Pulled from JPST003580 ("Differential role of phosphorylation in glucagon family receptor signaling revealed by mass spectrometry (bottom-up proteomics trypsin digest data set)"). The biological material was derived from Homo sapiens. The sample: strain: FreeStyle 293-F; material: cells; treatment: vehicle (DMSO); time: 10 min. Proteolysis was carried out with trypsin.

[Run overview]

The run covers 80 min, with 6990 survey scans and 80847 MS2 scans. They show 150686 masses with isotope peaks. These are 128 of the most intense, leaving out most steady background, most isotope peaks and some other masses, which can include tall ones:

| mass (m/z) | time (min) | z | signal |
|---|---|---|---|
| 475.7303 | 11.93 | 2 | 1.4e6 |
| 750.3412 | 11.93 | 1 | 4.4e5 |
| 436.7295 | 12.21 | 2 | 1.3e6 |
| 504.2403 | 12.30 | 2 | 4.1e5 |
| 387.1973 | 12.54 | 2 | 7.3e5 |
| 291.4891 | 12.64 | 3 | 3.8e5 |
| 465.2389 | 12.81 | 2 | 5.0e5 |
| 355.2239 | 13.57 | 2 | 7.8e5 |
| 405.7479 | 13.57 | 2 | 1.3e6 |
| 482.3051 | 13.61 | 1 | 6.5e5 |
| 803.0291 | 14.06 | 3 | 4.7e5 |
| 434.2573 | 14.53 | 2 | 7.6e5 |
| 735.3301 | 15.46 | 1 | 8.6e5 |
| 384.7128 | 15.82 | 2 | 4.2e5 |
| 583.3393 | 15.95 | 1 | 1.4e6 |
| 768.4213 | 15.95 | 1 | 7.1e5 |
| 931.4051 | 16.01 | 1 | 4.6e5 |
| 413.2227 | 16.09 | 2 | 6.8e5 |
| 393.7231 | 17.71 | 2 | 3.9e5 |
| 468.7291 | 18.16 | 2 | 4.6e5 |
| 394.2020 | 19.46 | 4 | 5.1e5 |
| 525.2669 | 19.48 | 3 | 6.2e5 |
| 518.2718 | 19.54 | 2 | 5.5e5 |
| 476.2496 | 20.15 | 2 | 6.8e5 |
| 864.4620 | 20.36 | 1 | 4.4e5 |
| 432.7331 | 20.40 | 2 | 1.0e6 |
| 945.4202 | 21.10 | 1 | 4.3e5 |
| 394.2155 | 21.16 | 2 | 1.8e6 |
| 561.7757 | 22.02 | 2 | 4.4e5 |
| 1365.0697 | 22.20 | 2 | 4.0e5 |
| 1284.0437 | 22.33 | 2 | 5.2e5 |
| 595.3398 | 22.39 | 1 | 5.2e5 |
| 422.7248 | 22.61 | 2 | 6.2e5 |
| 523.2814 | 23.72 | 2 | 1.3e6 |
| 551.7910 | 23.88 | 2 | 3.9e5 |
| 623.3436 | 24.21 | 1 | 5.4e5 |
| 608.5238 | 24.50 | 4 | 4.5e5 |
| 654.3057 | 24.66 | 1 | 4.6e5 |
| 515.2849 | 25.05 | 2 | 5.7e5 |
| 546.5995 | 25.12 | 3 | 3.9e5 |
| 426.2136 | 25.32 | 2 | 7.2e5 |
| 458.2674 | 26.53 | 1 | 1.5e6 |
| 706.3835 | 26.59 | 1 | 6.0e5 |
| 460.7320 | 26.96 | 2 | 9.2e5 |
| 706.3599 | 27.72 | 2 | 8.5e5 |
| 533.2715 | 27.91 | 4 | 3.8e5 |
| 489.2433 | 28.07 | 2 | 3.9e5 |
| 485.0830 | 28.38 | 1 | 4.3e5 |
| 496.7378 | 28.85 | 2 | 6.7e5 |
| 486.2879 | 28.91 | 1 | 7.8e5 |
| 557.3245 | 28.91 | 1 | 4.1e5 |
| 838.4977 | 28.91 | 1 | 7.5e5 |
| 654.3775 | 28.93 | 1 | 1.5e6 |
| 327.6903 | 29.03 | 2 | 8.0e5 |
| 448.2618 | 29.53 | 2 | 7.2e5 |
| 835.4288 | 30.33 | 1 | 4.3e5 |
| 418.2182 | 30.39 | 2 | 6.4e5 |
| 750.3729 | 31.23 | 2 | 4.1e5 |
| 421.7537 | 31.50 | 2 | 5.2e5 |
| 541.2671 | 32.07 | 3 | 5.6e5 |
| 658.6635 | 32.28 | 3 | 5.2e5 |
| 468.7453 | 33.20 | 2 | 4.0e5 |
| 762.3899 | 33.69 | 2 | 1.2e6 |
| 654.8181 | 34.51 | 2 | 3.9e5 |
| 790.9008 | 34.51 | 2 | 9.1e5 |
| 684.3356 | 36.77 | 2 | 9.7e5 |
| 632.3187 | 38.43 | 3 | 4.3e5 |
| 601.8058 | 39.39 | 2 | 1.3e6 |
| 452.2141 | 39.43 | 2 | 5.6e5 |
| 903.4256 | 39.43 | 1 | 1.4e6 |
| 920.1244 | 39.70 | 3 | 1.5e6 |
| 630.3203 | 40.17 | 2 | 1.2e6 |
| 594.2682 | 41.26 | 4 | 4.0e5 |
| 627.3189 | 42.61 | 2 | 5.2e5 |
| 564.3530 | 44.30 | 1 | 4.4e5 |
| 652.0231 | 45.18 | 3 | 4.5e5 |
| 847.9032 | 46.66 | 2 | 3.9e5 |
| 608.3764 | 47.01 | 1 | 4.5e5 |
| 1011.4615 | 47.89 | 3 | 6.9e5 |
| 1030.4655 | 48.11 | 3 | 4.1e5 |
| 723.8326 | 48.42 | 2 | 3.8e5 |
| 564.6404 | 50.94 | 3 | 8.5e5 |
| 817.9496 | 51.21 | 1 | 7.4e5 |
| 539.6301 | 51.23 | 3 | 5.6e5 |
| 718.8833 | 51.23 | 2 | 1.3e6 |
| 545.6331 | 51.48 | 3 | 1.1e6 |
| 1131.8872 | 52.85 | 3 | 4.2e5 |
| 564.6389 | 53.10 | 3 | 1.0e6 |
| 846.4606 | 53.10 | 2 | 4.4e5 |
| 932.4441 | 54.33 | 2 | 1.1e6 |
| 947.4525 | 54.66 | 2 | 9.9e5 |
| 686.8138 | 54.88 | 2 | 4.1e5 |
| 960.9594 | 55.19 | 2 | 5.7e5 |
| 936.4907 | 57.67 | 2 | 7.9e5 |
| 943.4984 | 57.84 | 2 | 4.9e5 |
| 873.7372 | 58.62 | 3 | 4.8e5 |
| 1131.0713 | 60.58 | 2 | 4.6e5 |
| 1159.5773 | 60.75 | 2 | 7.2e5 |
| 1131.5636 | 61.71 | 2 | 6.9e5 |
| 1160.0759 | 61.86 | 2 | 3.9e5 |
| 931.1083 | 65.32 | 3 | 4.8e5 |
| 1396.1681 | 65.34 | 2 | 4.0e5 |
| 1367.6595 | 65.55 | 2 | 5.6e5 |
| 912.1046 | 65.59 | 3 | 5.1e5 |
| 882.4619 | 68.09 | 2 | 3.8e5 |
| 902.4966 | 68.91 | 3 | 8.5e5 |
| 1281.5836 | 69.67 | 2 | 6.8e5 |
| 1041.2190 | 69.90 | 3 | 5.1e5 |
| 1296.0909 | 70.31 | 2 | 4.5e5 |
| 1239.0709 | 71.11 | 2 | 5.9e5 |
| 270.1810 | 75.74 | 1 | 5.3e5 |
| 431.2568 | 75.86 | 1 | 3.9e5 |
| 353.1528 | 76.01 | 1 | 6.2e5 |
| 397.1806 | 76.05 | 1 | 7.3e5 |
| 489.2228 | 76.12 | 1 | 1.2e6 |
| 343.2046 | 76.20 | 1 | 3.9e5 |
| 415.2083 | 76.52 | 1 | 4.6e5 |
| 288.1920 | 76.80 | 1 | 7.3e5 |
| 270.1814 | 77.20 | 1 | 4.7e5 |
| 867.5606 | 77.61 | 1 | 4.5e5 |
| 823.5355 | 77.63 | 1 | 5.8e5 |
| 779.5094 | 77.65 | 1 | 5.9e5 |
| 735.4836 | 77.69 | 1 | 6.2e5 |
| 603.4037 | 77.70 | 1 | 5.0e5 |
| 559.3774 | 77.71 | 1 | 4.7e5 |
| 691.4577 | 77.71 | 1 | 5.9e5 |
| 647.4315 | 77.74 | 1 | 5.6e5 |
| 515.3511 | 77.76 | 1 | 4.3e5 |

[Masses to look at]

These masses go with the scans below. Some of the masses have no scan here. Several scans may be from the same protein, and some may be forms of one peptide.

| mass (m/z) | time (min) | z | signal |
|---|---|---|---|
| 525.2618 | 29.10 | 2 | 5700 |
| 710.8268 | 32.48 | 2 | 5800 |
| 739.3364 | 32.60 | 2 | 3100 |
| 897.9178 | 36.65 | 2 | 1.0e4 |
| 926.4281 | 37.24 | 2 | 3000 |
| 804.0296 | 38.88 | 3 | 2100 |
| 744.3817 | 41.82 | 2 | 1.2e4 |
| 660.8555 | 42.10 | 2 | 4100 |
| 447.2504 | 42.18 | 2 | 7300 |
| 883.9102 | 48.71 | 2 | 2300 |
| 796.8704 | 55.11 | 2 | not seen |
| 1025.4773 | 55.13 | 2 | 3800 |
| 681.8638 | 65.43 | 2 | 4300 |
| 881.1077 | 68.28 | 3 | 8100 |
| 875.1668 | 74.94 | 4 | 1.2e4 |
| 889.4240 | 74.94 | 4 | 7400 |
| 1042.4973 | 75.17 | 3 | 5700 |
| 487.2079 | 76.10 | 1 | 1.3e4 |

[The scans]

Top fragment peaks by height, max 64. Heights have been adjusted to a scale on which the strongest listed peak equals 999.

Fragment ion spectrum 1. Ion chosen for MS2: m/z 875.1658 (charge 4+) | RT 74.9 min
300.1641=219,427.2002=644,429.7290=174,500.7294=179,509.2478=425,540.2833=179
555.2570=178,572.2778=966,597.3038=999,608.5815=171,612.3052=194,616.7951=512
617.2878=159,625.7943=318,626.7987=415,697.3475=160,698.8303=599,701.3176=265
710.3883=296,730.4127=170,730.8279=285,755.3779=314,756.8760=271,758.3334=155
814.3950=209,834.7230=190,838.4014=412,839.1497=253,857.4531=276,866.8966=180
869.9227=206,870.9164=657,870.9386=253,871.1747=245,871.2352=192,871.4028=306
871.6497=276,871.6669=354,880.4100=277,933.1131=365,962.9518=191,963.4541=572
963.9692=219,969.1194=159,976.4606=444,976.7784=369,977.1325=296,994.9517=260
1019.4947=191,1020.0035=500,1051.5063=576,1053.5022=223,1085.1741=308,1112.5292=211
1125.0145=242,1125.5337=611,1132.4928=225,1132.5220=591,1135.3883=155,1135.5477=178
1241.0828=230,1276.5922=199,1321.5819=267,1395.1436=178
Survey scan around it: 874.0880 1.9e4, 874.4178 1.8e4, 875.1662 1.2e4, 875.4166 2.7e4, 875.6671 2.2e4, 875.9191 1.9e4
Peak assignments:
427.2002,y3
500.7294,y8-NH3++
509.2478,y8++
540.2833,y4
555.2570,b5-NH3
572.2778,b5
597.3038,y5
698.8303,b12++
701.3176,b6
710.3883,y6
730.8279,y12++
755.3779,b13++
838.4014,y28++++
857.4531,y7
869.9227,b15++
870.9164,p-NH3++++
871.1747,p-NH3++++ isotope
871.4028,y14-H2O++
880.4100,y14++
933.1131,y23+++
962.9518,b16++
994.9517,y16++
1019.4947,b17++
1051.5063,y17++
1085.1741,y27+++
1112.5292,b10
1125.5337,b19-NH3++
1132.5220,y9
1241.0828,b21++
Potential peptides:
* FPNNVEPVTNHFITQWLNDVDC[+57.0215]FLGLHDR - 0.98
Source protein: Importin-7 (IPO7, O95373)

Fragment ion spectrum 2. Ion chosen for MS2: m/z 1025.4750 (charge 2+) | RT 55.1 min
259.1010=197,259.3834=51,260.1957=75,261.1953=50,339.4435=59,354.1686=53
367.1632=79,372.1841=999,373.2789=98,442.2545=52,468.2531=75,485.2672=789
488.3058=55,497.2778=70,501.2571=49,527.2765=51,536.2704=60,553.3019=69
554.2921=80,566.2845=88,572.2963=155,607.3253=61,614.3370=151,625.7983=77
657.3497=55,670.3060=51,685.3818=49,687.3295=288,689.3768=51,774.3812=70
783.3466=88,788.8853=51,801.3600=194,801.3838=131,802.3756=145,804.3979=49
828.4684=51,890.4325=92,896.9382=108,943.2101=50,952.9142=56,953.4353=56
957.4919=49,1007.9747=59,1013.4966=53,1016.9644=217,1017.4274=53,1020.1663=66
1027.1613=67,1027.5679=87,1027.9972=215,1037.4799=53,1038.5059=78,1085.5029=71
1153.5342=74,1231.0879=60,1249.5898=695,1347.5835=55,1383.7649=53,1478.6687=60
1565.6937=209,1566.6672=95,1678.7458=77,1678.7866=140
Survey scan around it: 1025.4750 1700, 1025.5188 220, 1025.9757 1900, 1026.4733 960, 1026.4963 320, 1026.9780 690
Peak assignments:
259.1010,b2
260.1957,y2
372.1841,b3
373.2789,y3
468.2531,b4-NH3
485.2672,b4
488.3058,y4
554.2921,b5-H2O
572.2963,b5
670.3060,b6-NH3
687.3295,b6
783.3466,y14++
801.3838,b7
890.4325,y8
1016.9644,p-NH3++
1249.5898,y11
1478.6687,y13
1565.6937,y14
1678.7866,y15
Potential peptides:
* [+57.0215]-SNILSDNPDFSDEADIIK - 0.75
* another sequence or form - 0.25
Source protein: WD repeat and HMG-box DNA-binding protein 1 (WDHD1, O75717), if the peptide is right

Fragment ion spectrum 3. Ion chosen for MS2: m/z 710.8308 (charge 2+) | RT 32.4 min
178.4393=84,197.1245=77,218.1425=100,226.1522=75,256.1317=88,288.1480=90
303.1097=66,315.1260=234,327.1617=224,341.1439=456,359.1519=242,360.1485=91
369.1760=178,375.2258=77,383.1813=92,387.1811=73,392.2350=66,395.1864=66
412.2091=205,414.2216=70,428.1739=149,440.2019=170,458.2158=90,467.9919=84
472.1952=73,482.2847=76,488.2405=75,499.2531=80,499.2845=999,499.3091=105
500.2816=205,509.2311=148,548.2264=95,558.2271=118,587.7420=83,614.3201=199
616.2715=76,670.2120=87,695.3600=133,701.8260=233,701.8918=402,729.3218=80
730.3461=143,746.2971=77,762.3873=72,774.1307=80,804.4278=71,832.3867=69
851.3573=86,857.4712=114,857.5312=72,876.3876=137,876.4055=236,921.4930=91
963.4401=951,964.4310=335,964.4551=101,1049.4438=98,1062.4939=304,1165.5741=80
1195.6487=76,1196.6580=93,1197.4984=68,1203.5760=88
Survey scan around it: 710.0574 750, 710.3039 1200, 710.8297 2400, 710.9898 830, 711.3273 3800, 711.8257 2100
Peak assignments:
288.1480,y3-NH3
341.1439,b4-H2O
359.1519,b4
458.2158,b5
499.2845,y5
614.3201,y6
701.8260,p-H2O++
876.4055,y8
963.4401,y9
1062.4939,y10
Potential peptides:
* GEATVSFDDPPSAK - 0.90
Source protein: TATA-binding protein-associated factor 2N (TAF15, Q92804) (or a close relative)

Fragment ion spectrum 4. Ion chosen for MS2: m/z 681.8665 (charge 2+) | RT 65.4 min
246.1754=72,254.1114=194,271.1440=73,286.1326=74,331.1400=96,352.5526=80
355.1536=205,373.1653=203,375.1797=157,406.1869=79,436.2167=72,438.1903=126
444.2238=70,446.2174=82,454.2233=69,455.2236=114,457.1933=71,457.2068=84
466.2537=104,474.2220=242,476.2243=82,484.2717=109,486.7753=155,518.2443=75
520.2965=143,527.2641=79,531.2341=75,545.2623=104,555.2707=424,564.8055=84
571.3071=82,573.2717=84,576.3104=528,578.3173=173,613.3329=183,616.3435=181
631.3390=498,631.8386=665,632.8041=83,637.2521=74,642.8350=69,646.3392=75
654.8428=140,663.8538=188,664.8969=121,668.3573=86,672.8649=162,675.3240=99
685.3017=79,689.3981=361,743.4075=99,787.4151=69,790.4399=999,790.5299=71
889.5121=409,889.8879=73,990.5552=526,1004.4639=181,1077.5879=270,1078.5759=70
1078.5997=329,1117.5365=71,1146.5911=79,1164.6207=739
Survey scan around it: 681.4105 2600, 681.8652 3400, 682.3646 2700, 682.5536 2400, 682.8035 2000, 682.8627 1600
Peak assignments:
246.1754,y2
286.1326,b3
331.1400,internal LGC[+57.0215]
355.1536,b4-H2O
373.1653,b4
444.2238,internal LGC[+57.0215]L
446.2174,a5
474.2220,b5
486.7753,y9-H2O++
555.2707,b6-H2O
573.2717,b6
576.3104,y5
631.3390,y12++
631.8386,y12++ isotope
672.8649,p-H2O++
689.3981,y6
787.4151,b8
790.4399,y7
889.5121,y8
990.5552,y9
1004.4639,b10
1077.5879,y10
1078.5997,y10 isotope
1117.5365,b11
1146.5911,y11-H2O
1164.6207,y11
Potential peptides:
* TPSSTVTLGC[+57.0215]LVK - 0.99

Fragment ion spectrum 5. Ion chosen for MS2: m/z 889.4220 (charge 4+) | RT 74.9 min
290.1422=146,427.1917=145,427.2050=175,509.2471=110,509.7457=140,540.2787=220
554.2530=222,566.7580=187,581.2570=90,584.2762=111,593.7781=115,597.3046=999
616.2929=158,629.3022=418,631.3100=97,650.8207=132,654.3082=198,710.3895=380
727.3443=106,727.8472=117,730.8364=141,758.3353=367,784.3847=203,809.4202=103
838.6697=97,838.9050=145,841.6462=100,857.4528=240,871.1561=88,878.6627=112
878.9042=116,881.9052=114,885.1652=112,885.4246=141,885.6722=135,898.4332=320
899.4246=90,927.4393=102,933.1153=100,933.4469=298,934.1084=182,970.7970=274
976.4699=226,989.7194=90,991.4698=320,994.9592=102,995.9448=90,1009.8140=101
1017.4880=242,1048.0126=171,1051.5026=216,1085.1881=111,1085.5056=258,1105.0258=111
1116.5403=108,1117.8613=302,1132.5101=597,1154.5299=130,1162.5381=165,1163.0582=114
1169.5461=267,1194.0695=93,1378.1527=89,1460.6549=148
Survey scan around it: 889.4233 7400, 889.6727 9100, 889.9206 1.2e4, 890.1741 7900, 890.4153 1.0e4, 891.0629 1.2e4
Against scan 1, the neutral mass is about 57.02 Da heavier. The peaks in common include that scan's y7, y8++, y9, y12++, y16++, y17++, y23+++ and y27+++. Moved by the same mass, divided by the ion's charge: that scan's b5 to 629.3022, b6 to 758.3353, b10 to 1169.5461, b12++ to 727.3443, b15++ to 898.4332.
Peak assignments:
290.1422,y2
427.2050,y3
509.2471,y8++
509.7457,y8++ isotope
540.2787,y4
554.2530,internal PNNVE
566.7580,y9++
597.3046,y5
616.2929,y10++
629.3022,b5
710.3895,y6
727.3443,b12++
727.8472,b12++ isotope
730.8364,y12++
758.3353,b6
857.4528,y7
885.1652,p-NH3++++
898.4332,b15++
933.1153,y23+++
933.4469,y23+++ isotope
991.4698,b16++
994.9592,y16++
1017.4880,y8
1048.0126,b17++
1051.5026,y17++
1085.1881,y27+++
1105.0258,b18++
1116.5403,y18-NH3++
1132.5101,y9
1162.5381,b19++
1169.5461,b10
1460.6549,y12
Potential peptides:
* [+57.0215]-FPNNVEPVTNHFITQWLNDVDC[+57.0215]FLGLHDR - 0.70
* another sequence or form - 0.30
Source protein: Importin-7 (IPO7, O95373), if the peptide is right

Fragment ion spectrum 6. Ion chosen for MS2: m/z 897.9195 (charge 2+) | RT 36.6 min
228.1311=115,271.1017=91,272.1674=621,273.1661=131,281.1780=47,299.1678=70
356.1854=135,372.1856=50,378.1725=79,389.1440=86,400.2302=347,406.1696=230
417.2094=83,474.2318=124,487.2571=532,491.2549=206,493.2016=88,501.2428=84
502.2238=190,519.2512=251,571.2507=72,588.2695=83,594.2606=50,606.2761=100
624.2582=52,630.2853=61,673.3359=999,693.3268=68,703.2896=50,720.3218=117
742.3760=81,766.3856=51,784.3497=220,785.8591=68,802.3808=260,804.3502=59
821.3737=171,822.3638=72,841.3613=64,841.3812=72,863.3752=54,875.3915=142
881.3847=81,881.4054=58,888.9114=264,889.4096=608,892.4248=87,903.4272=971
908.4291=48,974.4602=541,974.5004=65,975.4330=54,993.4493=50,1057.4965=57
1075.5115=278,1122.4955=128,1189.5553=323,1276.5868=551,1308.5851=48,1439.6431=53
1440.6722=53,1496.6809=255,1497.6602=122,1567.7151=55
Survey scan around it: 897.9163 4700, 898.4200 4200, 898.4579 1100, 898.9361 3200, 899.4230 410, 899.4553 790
Peak assignments:
228.1311,b2
272.1674,y2
299.1678,b3
356.1854,b4
400.2302,y3
406.1696,internal NAGY
487.2571,y4
491.2549,a5
501.2428,b5-H2O
502.2238,b5-NH3
519.2512,b5
588.2695,b6-H2O
606.2761,b6
630.2853,y11-NH3++
673.3359,y5
703.2896,b7-NH3
720.3218,b7
784.3497,y14++
802.3808,y6
804.3502,b8-NH3
821.3737,b8
841.3812,y15++
875.3915,b9-NH3
888.9114,p-H2O++
889.4096,p-NH3++
892.4248,b9
903.4272,y7
974.4602,y8
975.4330,b10-H2O
993.4493,b10
1057.4965,y9-H2O
1075.5115,y9
1122.4955,b11
1189.5553,y10
1276.5868,y11
1308.5851,b12
1439.6431,y12
1496.6809,y13
1567.7151,y14
Potential peptides:
* LNAGYSNTATEWSQPR - 0.99
Source protein: WD repeat and HMG-box DNA-binding protein 1 (WDHD1, O75717)

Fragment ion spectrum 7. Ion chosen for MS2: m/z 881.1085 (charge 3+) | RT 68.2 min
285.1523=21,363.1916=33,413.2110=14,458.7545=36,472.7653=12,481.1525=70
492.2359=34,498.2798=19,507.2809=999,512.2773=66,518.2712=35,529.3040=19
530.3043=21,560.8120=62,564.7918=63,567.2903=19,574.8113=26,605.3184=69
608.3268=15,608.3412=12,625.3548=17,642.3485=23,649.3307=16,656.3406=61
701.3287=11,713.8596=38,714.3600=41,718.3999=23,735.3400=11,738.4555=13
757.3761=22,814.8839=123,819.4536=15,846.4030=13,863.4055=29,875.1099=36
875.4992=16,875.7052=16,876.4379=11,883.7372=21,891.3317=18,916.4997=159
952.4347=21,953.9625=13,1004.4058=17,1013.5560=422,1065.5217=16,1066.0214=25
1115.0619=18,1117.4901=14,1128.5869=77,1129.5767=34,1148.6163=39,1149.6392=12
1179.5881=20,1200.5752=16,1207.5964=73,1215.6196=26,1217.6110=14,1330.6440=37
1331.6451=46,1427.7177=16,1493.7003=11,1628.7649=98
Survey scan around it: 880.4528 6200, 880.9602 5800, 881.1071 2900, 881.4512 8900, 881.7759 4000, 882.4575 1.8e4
Peak assignments:
285.1523,b3
363.1916,y3
413.2110,b4
458.7545,y8++
481.1525,internal YDSD
492.2359,y4
498.2798,y9-H2O++
507.2809,y9++
512.2773,b5
518.2712,b9++
564.7918,y10++
574.8113,b10++
605.3184,y5
608.3412,b6-NH3
625.3548,b6
656.3406,b11++
713.8596,b12++
714.3600,b12++ isotope
718.3999,y6
738.4555,b7
757.3761,b13++
814.8839,b14++
819.4536,y7
863.4055,b15++
875.1099,p-H2O+++
875.4992,b8
916.4997,y8
952.4347,y16++
953.9625,b17-NH3++
1013.5560,y9
1065.5217,y18++
1066.0214,y18++ isotope
1115.0619,y19++
1128.5869,y10
1148.6163,b10
1207.5964,y21++
1215.6196,y11
1330.6440,y12
1331.6451,y12 isotope
1493.7003,y13
1628.7649,b14
Potential peptides:
* NLGQVLLHC[+57.0215]LYDSDPPTLLETSR - 0.99
Source protein: Protein SAAL1 (SAAL1, Q96ER3)

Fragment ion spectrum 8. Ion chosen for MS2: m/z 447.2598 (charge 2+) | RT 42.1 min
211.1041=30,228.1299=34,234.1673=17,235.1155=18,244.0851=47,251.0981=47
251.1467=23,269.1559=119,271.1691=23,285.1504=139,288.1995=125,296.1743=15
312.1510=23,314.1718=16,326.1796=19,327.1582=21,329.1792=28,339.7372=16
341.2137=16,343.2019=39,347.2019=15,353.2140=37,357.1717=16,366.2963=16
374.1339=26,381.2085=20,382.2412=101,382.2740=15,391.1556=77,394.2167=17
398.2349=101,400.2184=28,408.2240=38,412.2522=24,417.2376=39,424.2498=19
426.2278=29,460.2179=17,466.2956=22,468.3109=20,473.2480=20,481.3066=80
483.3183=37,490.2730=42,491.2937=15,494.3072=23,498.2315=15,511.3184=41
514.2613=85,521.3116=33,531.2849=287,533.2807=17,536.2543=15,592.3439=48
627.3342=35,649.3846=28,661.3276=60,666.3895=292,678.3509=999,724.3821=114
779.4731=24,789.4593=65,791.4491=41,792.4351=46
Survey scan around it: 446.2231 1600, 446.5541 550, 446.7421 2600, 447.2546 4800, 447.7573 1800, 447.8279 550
Peak assignments:
211.1041,b2-NH3
228.1299,b2
251.1467,y2-H2O
269.1559,y2
285.1504,b3
341.2137,internal QVL
382.2412,y3
398.2349,internal LGQV
481.3066,y4
592.3439,y5-NH3
666.3895,y6
779.4731,y7
Potential peptides:
* NLGQVLLH - 0.99
Source protein: Protein SAAL1 (SAAL1, Q96ER3)

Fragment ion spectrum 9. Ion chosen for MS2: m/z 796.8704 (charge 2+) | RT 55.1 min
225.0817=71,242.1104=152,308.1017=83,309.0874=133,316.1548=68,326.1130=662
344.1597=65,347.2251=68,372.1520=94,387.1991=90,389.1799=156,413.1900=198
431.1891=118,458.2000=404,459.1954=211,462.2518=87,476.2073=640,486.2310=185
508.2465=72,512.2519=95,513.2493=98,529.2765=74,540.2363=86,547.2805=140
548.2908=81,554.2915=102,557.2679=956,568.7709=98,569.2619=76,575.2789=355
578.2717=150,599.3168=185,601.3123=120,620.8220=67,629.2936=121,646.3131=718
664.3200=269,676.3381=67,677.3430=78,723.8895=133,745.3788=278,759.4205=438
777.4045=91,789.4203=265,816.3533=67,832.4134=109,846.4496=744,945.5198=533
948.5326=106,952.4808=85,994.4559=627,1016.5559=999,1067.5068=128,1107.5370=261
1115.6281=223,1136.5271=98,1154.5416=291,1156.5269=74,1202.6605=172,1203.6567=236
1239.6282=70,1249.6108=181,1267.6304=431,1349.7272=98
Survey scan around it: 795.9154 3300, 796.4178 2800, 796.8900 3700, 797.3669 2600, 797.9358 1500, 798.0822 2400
Peak assignments:
308.1017,y2-H2O
326.1130,y2
508.2465,b4
568.7709,b10-H2O++
569.2619,b10-NH3++
676.3381,b6
789.4203,b7
952.4808,b8
1067.5068,b9
1136.5271,b10-H2O
1154.5416,b10
1239.6282,a11
1249.6108,b11-H2O
1267.6304,b11
Potential peptides:
* IQEHPAIYDSIC[+57.0215]F - 0.99
Source protein: Protein SAAL1 (SAAL1, Q96ER3)

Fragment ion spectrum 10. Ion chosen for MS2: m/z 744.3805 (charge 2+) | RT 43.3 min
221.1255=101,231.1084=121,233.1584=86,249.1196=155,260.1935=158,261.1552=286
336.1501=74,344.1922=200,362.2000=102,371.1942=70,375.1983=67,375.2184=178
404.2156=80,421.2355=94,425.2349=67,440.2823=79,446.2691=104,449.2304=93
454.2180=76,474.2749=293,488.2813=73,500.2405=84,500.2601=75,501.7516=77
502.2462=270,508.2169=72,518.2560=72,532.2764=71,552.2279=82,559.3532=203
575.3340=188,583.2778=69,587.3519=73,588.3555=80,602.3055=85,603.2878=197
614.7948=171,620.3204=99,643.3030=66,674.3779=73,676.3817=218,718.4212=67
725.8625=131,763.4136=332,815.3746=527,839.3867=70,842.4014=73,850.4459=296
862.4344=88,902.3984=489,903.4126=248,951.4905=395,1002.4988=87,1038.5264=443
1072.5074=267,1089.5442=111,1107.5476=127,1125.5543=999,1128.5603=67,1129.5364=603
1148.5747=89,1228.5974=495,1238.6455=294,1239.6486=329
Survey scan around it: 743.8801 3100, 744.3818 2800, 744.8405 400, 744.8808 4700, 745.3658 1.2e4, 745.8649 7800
Peak assignments:
344.1922,y4-H2O
362.2000,y4
449.2304,y5
518.2560,b5-H2O
763.4136,y8
850.4459,y9
862.4344,b8-H2O
951.4905,y10
1038.5264,b10
1107.5476,b11-H2O
1125.5543,b11
Potential peptides:
* YVSSVTSRTGSSGAK as its M+1 isotope - 0.55
* another sequence or form - 0.45
Source protein: Microtubule-associated protein tau (MAPT, P10636), if the peptide is right

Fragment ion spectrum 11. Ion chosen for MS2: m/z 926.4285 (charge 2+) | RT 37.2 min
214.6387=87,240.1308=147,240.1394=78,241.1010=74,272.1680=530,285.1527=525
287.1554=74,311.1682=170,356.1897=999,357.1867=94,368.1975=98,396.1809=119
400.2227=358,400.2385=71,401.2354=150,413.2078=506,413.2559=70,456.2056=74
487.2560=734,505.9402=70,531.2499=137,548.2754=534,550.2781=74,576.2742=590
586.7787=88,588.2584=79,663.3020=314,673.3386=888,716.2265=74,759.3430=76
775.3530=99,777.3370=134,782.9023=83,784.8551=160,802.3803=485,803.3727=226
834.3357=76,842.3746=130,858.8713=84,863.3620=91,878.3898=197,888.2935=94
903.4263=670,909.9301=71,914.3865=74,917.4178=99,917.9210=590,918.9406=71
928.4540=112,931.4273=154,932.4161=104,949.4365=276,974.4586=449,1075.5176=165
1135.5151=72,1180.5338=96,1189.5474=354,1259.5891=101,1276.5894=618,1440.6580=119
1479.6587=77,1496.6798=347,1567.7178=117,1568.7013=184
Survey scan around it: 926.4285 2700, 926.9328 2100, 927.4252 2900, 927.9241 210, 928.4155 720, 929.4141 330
Relative to scan 6, the neutral mass is about 57.02 Da heavier. The peaks in common include that scan's y6, y7, y8, y9, y10, y11, y13 and y14. Shifted by that mass: that scan's b2 to 285.1527, b3 to 356.1897, b4 to 413.2078, b5 to 576.2742, b6 to 663.3020.
Peak assignments:
272.1680,y2
285.1527,b2
356.1897,b3
396.1809,b4-NH3
400.2227,y3
413.2078,b4
487.2560,y4
548.2754,a5
576.2742,b5
586.7787,y10-NH3++
663.3020,b6
673.3386,y5
759.3430,b7-H2O
775.3530,y14-H2O++
777.3370,b7
802.3803,y6
878.3898,b8
903.4263,y7
917.4178,p-H2O++
917.9210,p-NH3++
931.4273,b9-H2O
932.4161,b9-NH3
949.4365,b9
974.4586,y8
1075.5176,y9
1189.5474,y10
1276.5894,y11
1479.6587,y13-NH3
1496.6798,y13
1567.7178,y14
Potential peptides:
* [+57.0215]-LNAGYSNTATEWSQPR - 0.75
* another sequence or form - 0.25
Source protein: WD repeat and HMG-box DNA-binding protein 1 (WDHD1, O75717), if the peptide is right

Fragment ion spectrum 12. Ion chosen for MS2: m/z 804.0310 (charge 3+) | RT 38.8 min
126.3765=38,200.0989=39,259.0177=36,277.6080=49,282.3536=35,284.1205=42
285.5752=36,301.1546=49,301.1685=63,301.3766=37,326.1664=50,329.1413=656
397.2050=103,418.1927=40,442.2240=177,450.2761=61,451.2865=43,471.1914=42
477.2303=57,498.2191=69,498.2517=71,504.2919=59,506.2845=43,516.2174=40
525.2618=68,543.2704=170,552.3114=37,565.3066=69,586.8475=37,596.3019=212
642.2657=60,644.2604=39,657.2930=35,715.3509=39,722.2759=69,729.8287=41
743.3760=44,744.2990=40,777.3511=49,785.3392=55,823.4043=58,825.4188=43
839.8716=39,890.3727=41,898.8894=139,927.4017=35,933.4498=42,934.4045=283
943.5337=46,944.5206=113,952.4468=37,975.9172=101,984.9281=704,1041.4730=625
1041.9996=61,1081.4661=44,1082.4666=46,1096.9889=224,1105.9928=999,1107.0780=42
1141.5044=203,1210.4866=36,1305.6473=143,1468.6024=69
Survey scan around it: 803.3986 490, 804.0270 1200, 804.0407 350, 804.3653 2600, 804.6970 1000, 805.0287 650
Peak assignments:
200.0989,b2
301.1546,a3
329.1413,b3
442.2240,b4
450.2761,y3
525.2618,b5-H2O
543.2704,b5
565.3066,y4
596.3019,b6-H2O
715.3509,b7
823.4043,y6
825.4188,b8-H2O
890.3727,y14-NH3++
898.8894,y14++
934.4045,y15++
952.4468,y7
975.9172,y16-H2O++
984.9281,y16++
1041.4730,y17++
1081.4661,y8
1082.4666,y8 isotope
1096.9889,y18-H2O++
1105.9928,y18++
1141.5044,y19++
1468.6024,y11
Potential peptides:
* [+57.0215]-AAELTATQVEEEEEEEDFRK - 0.90
Source protein: WD repeat and HMG-box DNA-binding protein 1 (WDHD1, O75717)

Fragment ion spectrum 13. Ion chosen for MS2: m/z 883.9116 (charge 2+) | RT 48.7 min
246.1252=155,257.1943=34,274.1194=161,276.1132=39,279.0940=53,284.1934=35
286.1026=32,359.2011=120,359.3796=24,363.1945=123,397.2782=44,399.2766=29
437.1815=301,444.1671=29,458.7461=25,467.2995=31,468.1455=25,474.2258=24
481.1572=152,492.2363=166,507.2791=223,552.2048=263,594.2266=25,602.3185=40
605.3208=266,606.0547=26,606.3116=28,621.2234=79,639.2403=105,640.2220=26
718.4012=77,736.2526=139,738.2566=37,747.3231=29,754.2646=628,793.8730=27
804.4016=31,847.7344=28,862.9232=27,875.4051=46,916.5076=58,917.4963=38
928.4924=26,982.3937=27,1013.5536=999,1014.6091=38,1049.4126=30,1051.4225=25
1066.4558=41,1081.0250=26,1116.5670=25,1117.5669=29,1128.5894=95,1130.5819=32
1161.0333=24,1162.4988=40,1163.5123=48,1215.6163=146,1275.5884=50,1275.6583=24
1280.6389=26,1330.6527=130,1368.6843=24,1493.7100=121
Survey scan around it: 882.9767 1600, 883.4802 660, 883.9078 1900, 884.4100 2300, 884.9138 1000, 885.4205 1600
Relative to scan 7, the neutral mass is about 874.50 Da lighter. Recurring here: that scan's y8, y8++, y9, y9++, y10, y11, y12 and y13. Moved by the same mass: that scan's b10 to 274.1194 (b2 here), b14 to 754.2646 (b6 here).
Peak assignments:
246.1252,a2
274.1194,b2
279.0940,internal YD
363.1945,y3
437.1815,b3
458.7461,y8++
474.2258,y4-H2O
492.2363,y4
507.2791,y9++
552.2048,b4
605.3208,y5
621.2234,b5-H2O
639.2403,b5
718.4012,y6
736.2526,b6-H2O
754.2646,b6
875.4051,p-NH3++
916.5076,y8
1013.5536,y9
1049.4126,b9
1128.5894,y10
1162.4988,b10
1163.5123,b10 isotope
1215.6163,y11
1275.5884,b11
1330.6527,y12
1493.7100,y13
Potential peptides:
* C[+57.0215]LYDSDPPTLLETSR - 0.99
Source protein: Protein SAAL1 (SAAL1, Q96ER3)

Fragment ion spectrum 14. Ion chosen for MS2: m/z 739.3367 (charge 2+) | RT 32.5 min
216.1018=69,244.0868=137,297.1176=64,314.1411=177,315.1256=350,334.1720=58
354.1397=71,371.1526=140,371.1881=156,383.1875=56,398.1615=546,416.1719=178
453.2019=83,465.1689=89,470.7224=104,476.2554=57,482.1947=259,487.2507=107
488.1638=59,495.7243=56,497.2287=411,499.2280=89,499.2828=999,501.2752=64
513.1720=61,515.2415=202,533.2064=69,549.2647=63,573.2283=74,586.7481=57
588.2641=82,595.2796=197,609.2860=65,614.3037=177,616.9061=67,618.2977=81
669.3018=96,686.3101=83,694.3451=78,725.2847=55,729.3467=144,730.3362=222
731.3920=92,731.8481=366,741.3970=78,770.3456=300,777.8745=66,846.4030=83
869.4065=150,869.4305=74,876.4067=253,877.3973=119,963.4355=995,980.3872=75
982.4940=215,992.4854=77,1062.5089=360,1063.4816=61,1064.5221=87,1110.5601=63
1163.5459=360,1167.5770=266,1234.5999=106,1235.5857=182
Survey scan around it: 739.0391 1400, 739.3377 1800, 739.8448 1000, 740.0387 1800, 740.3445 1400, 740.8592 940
Compared with scan 3, this peptide measures about 57.01 Da heavier. The peaks in common include scan 3's y5, y8, y9 and y10. Shifted by that mass: scan 3's b4 to 416.1719.
Peak assignments:
216.1018,a2
244.0868,b2
297.1176,b3-H2O
315.1256,b3
334.1720,internal VSF
398.1615,b4-H2O
416.1719,b4
487.2507,a5
497.2287,b5-H2O
499.2828,y5
515.2415,b5
609.2860,y12-NH3++
614.3037,y6
729.3467,y7
730.3362,p-H2O++
876.4067,y8
963.4355,y9
1062.5089,y10
1163.5459,y11
1234.5999,y12
Potential peptides:
* [+57.0215]-GEATVSFDDPPSAK - 0.75
* another sequence or form - 0.25
Source protein: TATA-binding protein-associated factor 2N (TAF15, Q92804) (or a close relative), if the peptide is right

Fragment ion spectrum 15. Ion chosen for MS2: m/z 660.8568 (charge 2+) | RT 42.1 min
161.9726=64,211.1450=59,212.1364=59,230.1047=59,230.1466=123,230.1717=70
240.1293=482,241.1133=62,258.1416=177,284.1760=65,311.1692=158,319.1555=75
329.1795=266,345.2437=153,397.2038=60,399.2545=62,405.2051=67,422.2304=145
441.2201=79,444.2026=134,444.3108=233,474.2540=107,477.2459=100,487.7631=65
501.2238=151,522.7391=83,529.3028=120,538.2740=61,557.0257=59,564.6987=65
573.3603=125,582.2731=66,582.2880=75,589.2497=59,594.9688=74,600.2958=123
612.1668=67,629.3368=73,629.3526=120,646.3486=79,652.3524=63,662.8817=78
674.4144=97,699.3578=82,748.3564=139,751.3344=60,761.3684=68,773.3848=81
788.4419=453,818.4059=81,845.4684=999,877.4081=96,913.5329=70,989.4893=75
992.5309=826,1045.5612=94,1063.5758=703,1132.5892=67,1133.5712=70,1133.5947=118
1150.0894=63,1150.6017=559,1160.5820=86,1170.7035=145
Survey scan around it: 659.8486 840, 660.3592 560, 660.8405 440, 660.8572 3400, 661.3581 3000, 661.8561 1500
Peak assignments:
345.2437,y3
444.3108,y4
487.7631,y10-H2O++
538.2740,b11++
573.3603,y5
652.3524,p-NH3++
674.4144,y6
748.3564,b8
788.4419,y8
845.4684,y9
877.4081,b9
992.5309,y10
1045.5612,y11-H2O
1063.5758,y11
Potential peptides:
* TRAFGGGTEVVVK - 0.98

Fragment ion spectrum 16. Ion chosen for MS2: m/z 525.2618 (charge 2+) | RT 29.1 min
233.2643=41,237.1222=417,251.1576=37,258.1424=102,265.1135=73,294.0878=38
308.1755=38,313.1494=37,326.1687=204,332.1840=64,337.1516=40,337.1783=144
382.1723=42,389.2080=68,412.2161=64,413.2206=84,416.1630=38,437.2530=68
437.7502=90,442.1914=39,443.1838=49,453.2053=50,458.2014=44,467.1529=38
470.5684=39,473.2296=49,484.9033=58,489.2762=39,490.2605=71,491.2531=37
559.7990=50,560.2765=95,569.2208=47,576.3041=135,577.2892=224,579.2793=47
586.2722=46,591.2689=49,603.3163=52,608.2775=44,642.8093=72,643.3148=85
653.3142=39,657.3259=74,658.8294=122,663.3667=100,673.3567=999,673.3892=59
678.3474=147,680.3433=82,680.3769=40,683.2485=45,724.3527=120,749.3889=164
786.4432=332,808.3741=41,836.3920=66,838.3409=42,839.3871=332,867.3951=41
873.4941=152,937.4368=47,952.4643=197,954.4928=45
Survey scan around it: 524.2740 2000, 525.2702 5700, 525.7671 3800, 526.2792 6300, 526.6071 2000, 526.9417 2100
Peak assignments:
237.1222,y4-NH3++
258.1424,y2-NH3
326.1687,b3
389.2080,y3
473.2296,y4-NH3
490.2605,y4
560.2765,b5
577.2892,y5
643.3148,b6-H2O
724.3527,y6
839.3871,y7
952.4643,y8
Potential peptides:
* PLDFSTNQK - 0.99
Source protein: WD repeat and HMG-box DNA-binding protein 1 (WDHD1, O75717)

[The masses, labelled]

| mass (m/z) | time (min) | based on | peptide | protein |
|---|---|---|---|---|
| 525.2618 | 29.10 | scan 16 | PLDFSTNQK | WDHD1 |
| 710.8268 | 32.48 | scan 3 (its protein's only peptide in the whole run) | GEATVSFDDPPSAK | TAF15 (or a close relative) (rests on one peptide) |
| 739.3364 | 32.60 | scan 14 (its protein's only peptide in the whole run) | [+57.0215]-GEATVSFDDPPSAK (uncertain) | TAF15 (or a close relative), if the peptide is right (rests on one peptide) |
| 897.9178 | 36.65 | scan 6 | LNAGYSNTATEWSQPR | WDHD1 |
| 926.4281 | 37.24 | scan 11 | [+57.0215]-LNAGYSNTATEWSQPR (uncertain) | WDHD1, if the peptide is right |
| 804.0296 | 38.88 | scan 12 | [+57.0215]-AAELTATQVEEEEEEEDFRK | WDHD1 |
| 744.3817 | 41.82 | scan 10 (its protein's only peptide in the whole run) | YVSSVTSRTGSSGAK as its M+1 isotope (uncertain) | MAPT, if the peptide is right (rests on one peptide) |
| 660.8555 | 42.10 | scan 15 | TRAFGGGTEVVVK | - |
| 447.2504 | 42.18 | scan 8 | NLGQVLLH | SAAL1 |
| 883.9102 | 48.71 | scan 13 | C[+57.0215]LYDSDPPTLLETSR | SAAL1 |
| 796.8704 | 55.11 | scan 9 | IQEHPAIYDSIC[+57.0215]F | SAAL1 |
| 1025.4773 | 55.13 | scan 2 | [+57.0215]-SNILSDNPDFSDEADIIK (uncertain) | WDHD1, if the peptide is right |
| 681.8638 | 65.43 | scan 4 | TPSSTVTLGC[+57.0215]LVK | - |
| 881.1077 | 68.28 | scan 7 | NLGQVLLHC[+57.0215]LYDSDPPTLLETSR | SAAL1 |
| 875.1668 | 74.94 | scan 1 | FPNNVEPVTNHFITQWLNDVDC[+57.0215]FLGLHDR | IPO7 |
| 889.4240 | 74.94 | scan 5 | [+57.0215]-FPNNVEPVTNHFITQWLNDVDC[+57.0215]FLGLHDR (uncertain) | IPO7, if the peptide is right |
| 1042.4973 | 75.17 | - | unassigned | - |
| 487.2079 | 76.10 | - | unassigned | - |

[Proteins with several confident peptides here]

- Scans 6, 12 and 16: 3 peptides of WD repeat and HMG-box DNA-binding protein 1 (WDHD1, O75717). These scans cover residues 820-839, 841-856 and 1112-1120 of its 1129 residues. Scans 2 and 11 may belong here too.
- Scans 7, 8, 9 and 13: 4 peptides of Protein SAAL1 (SAAL1, Q96ER3). These scans cover residues 136-158 and 177-189 of its 474 residues.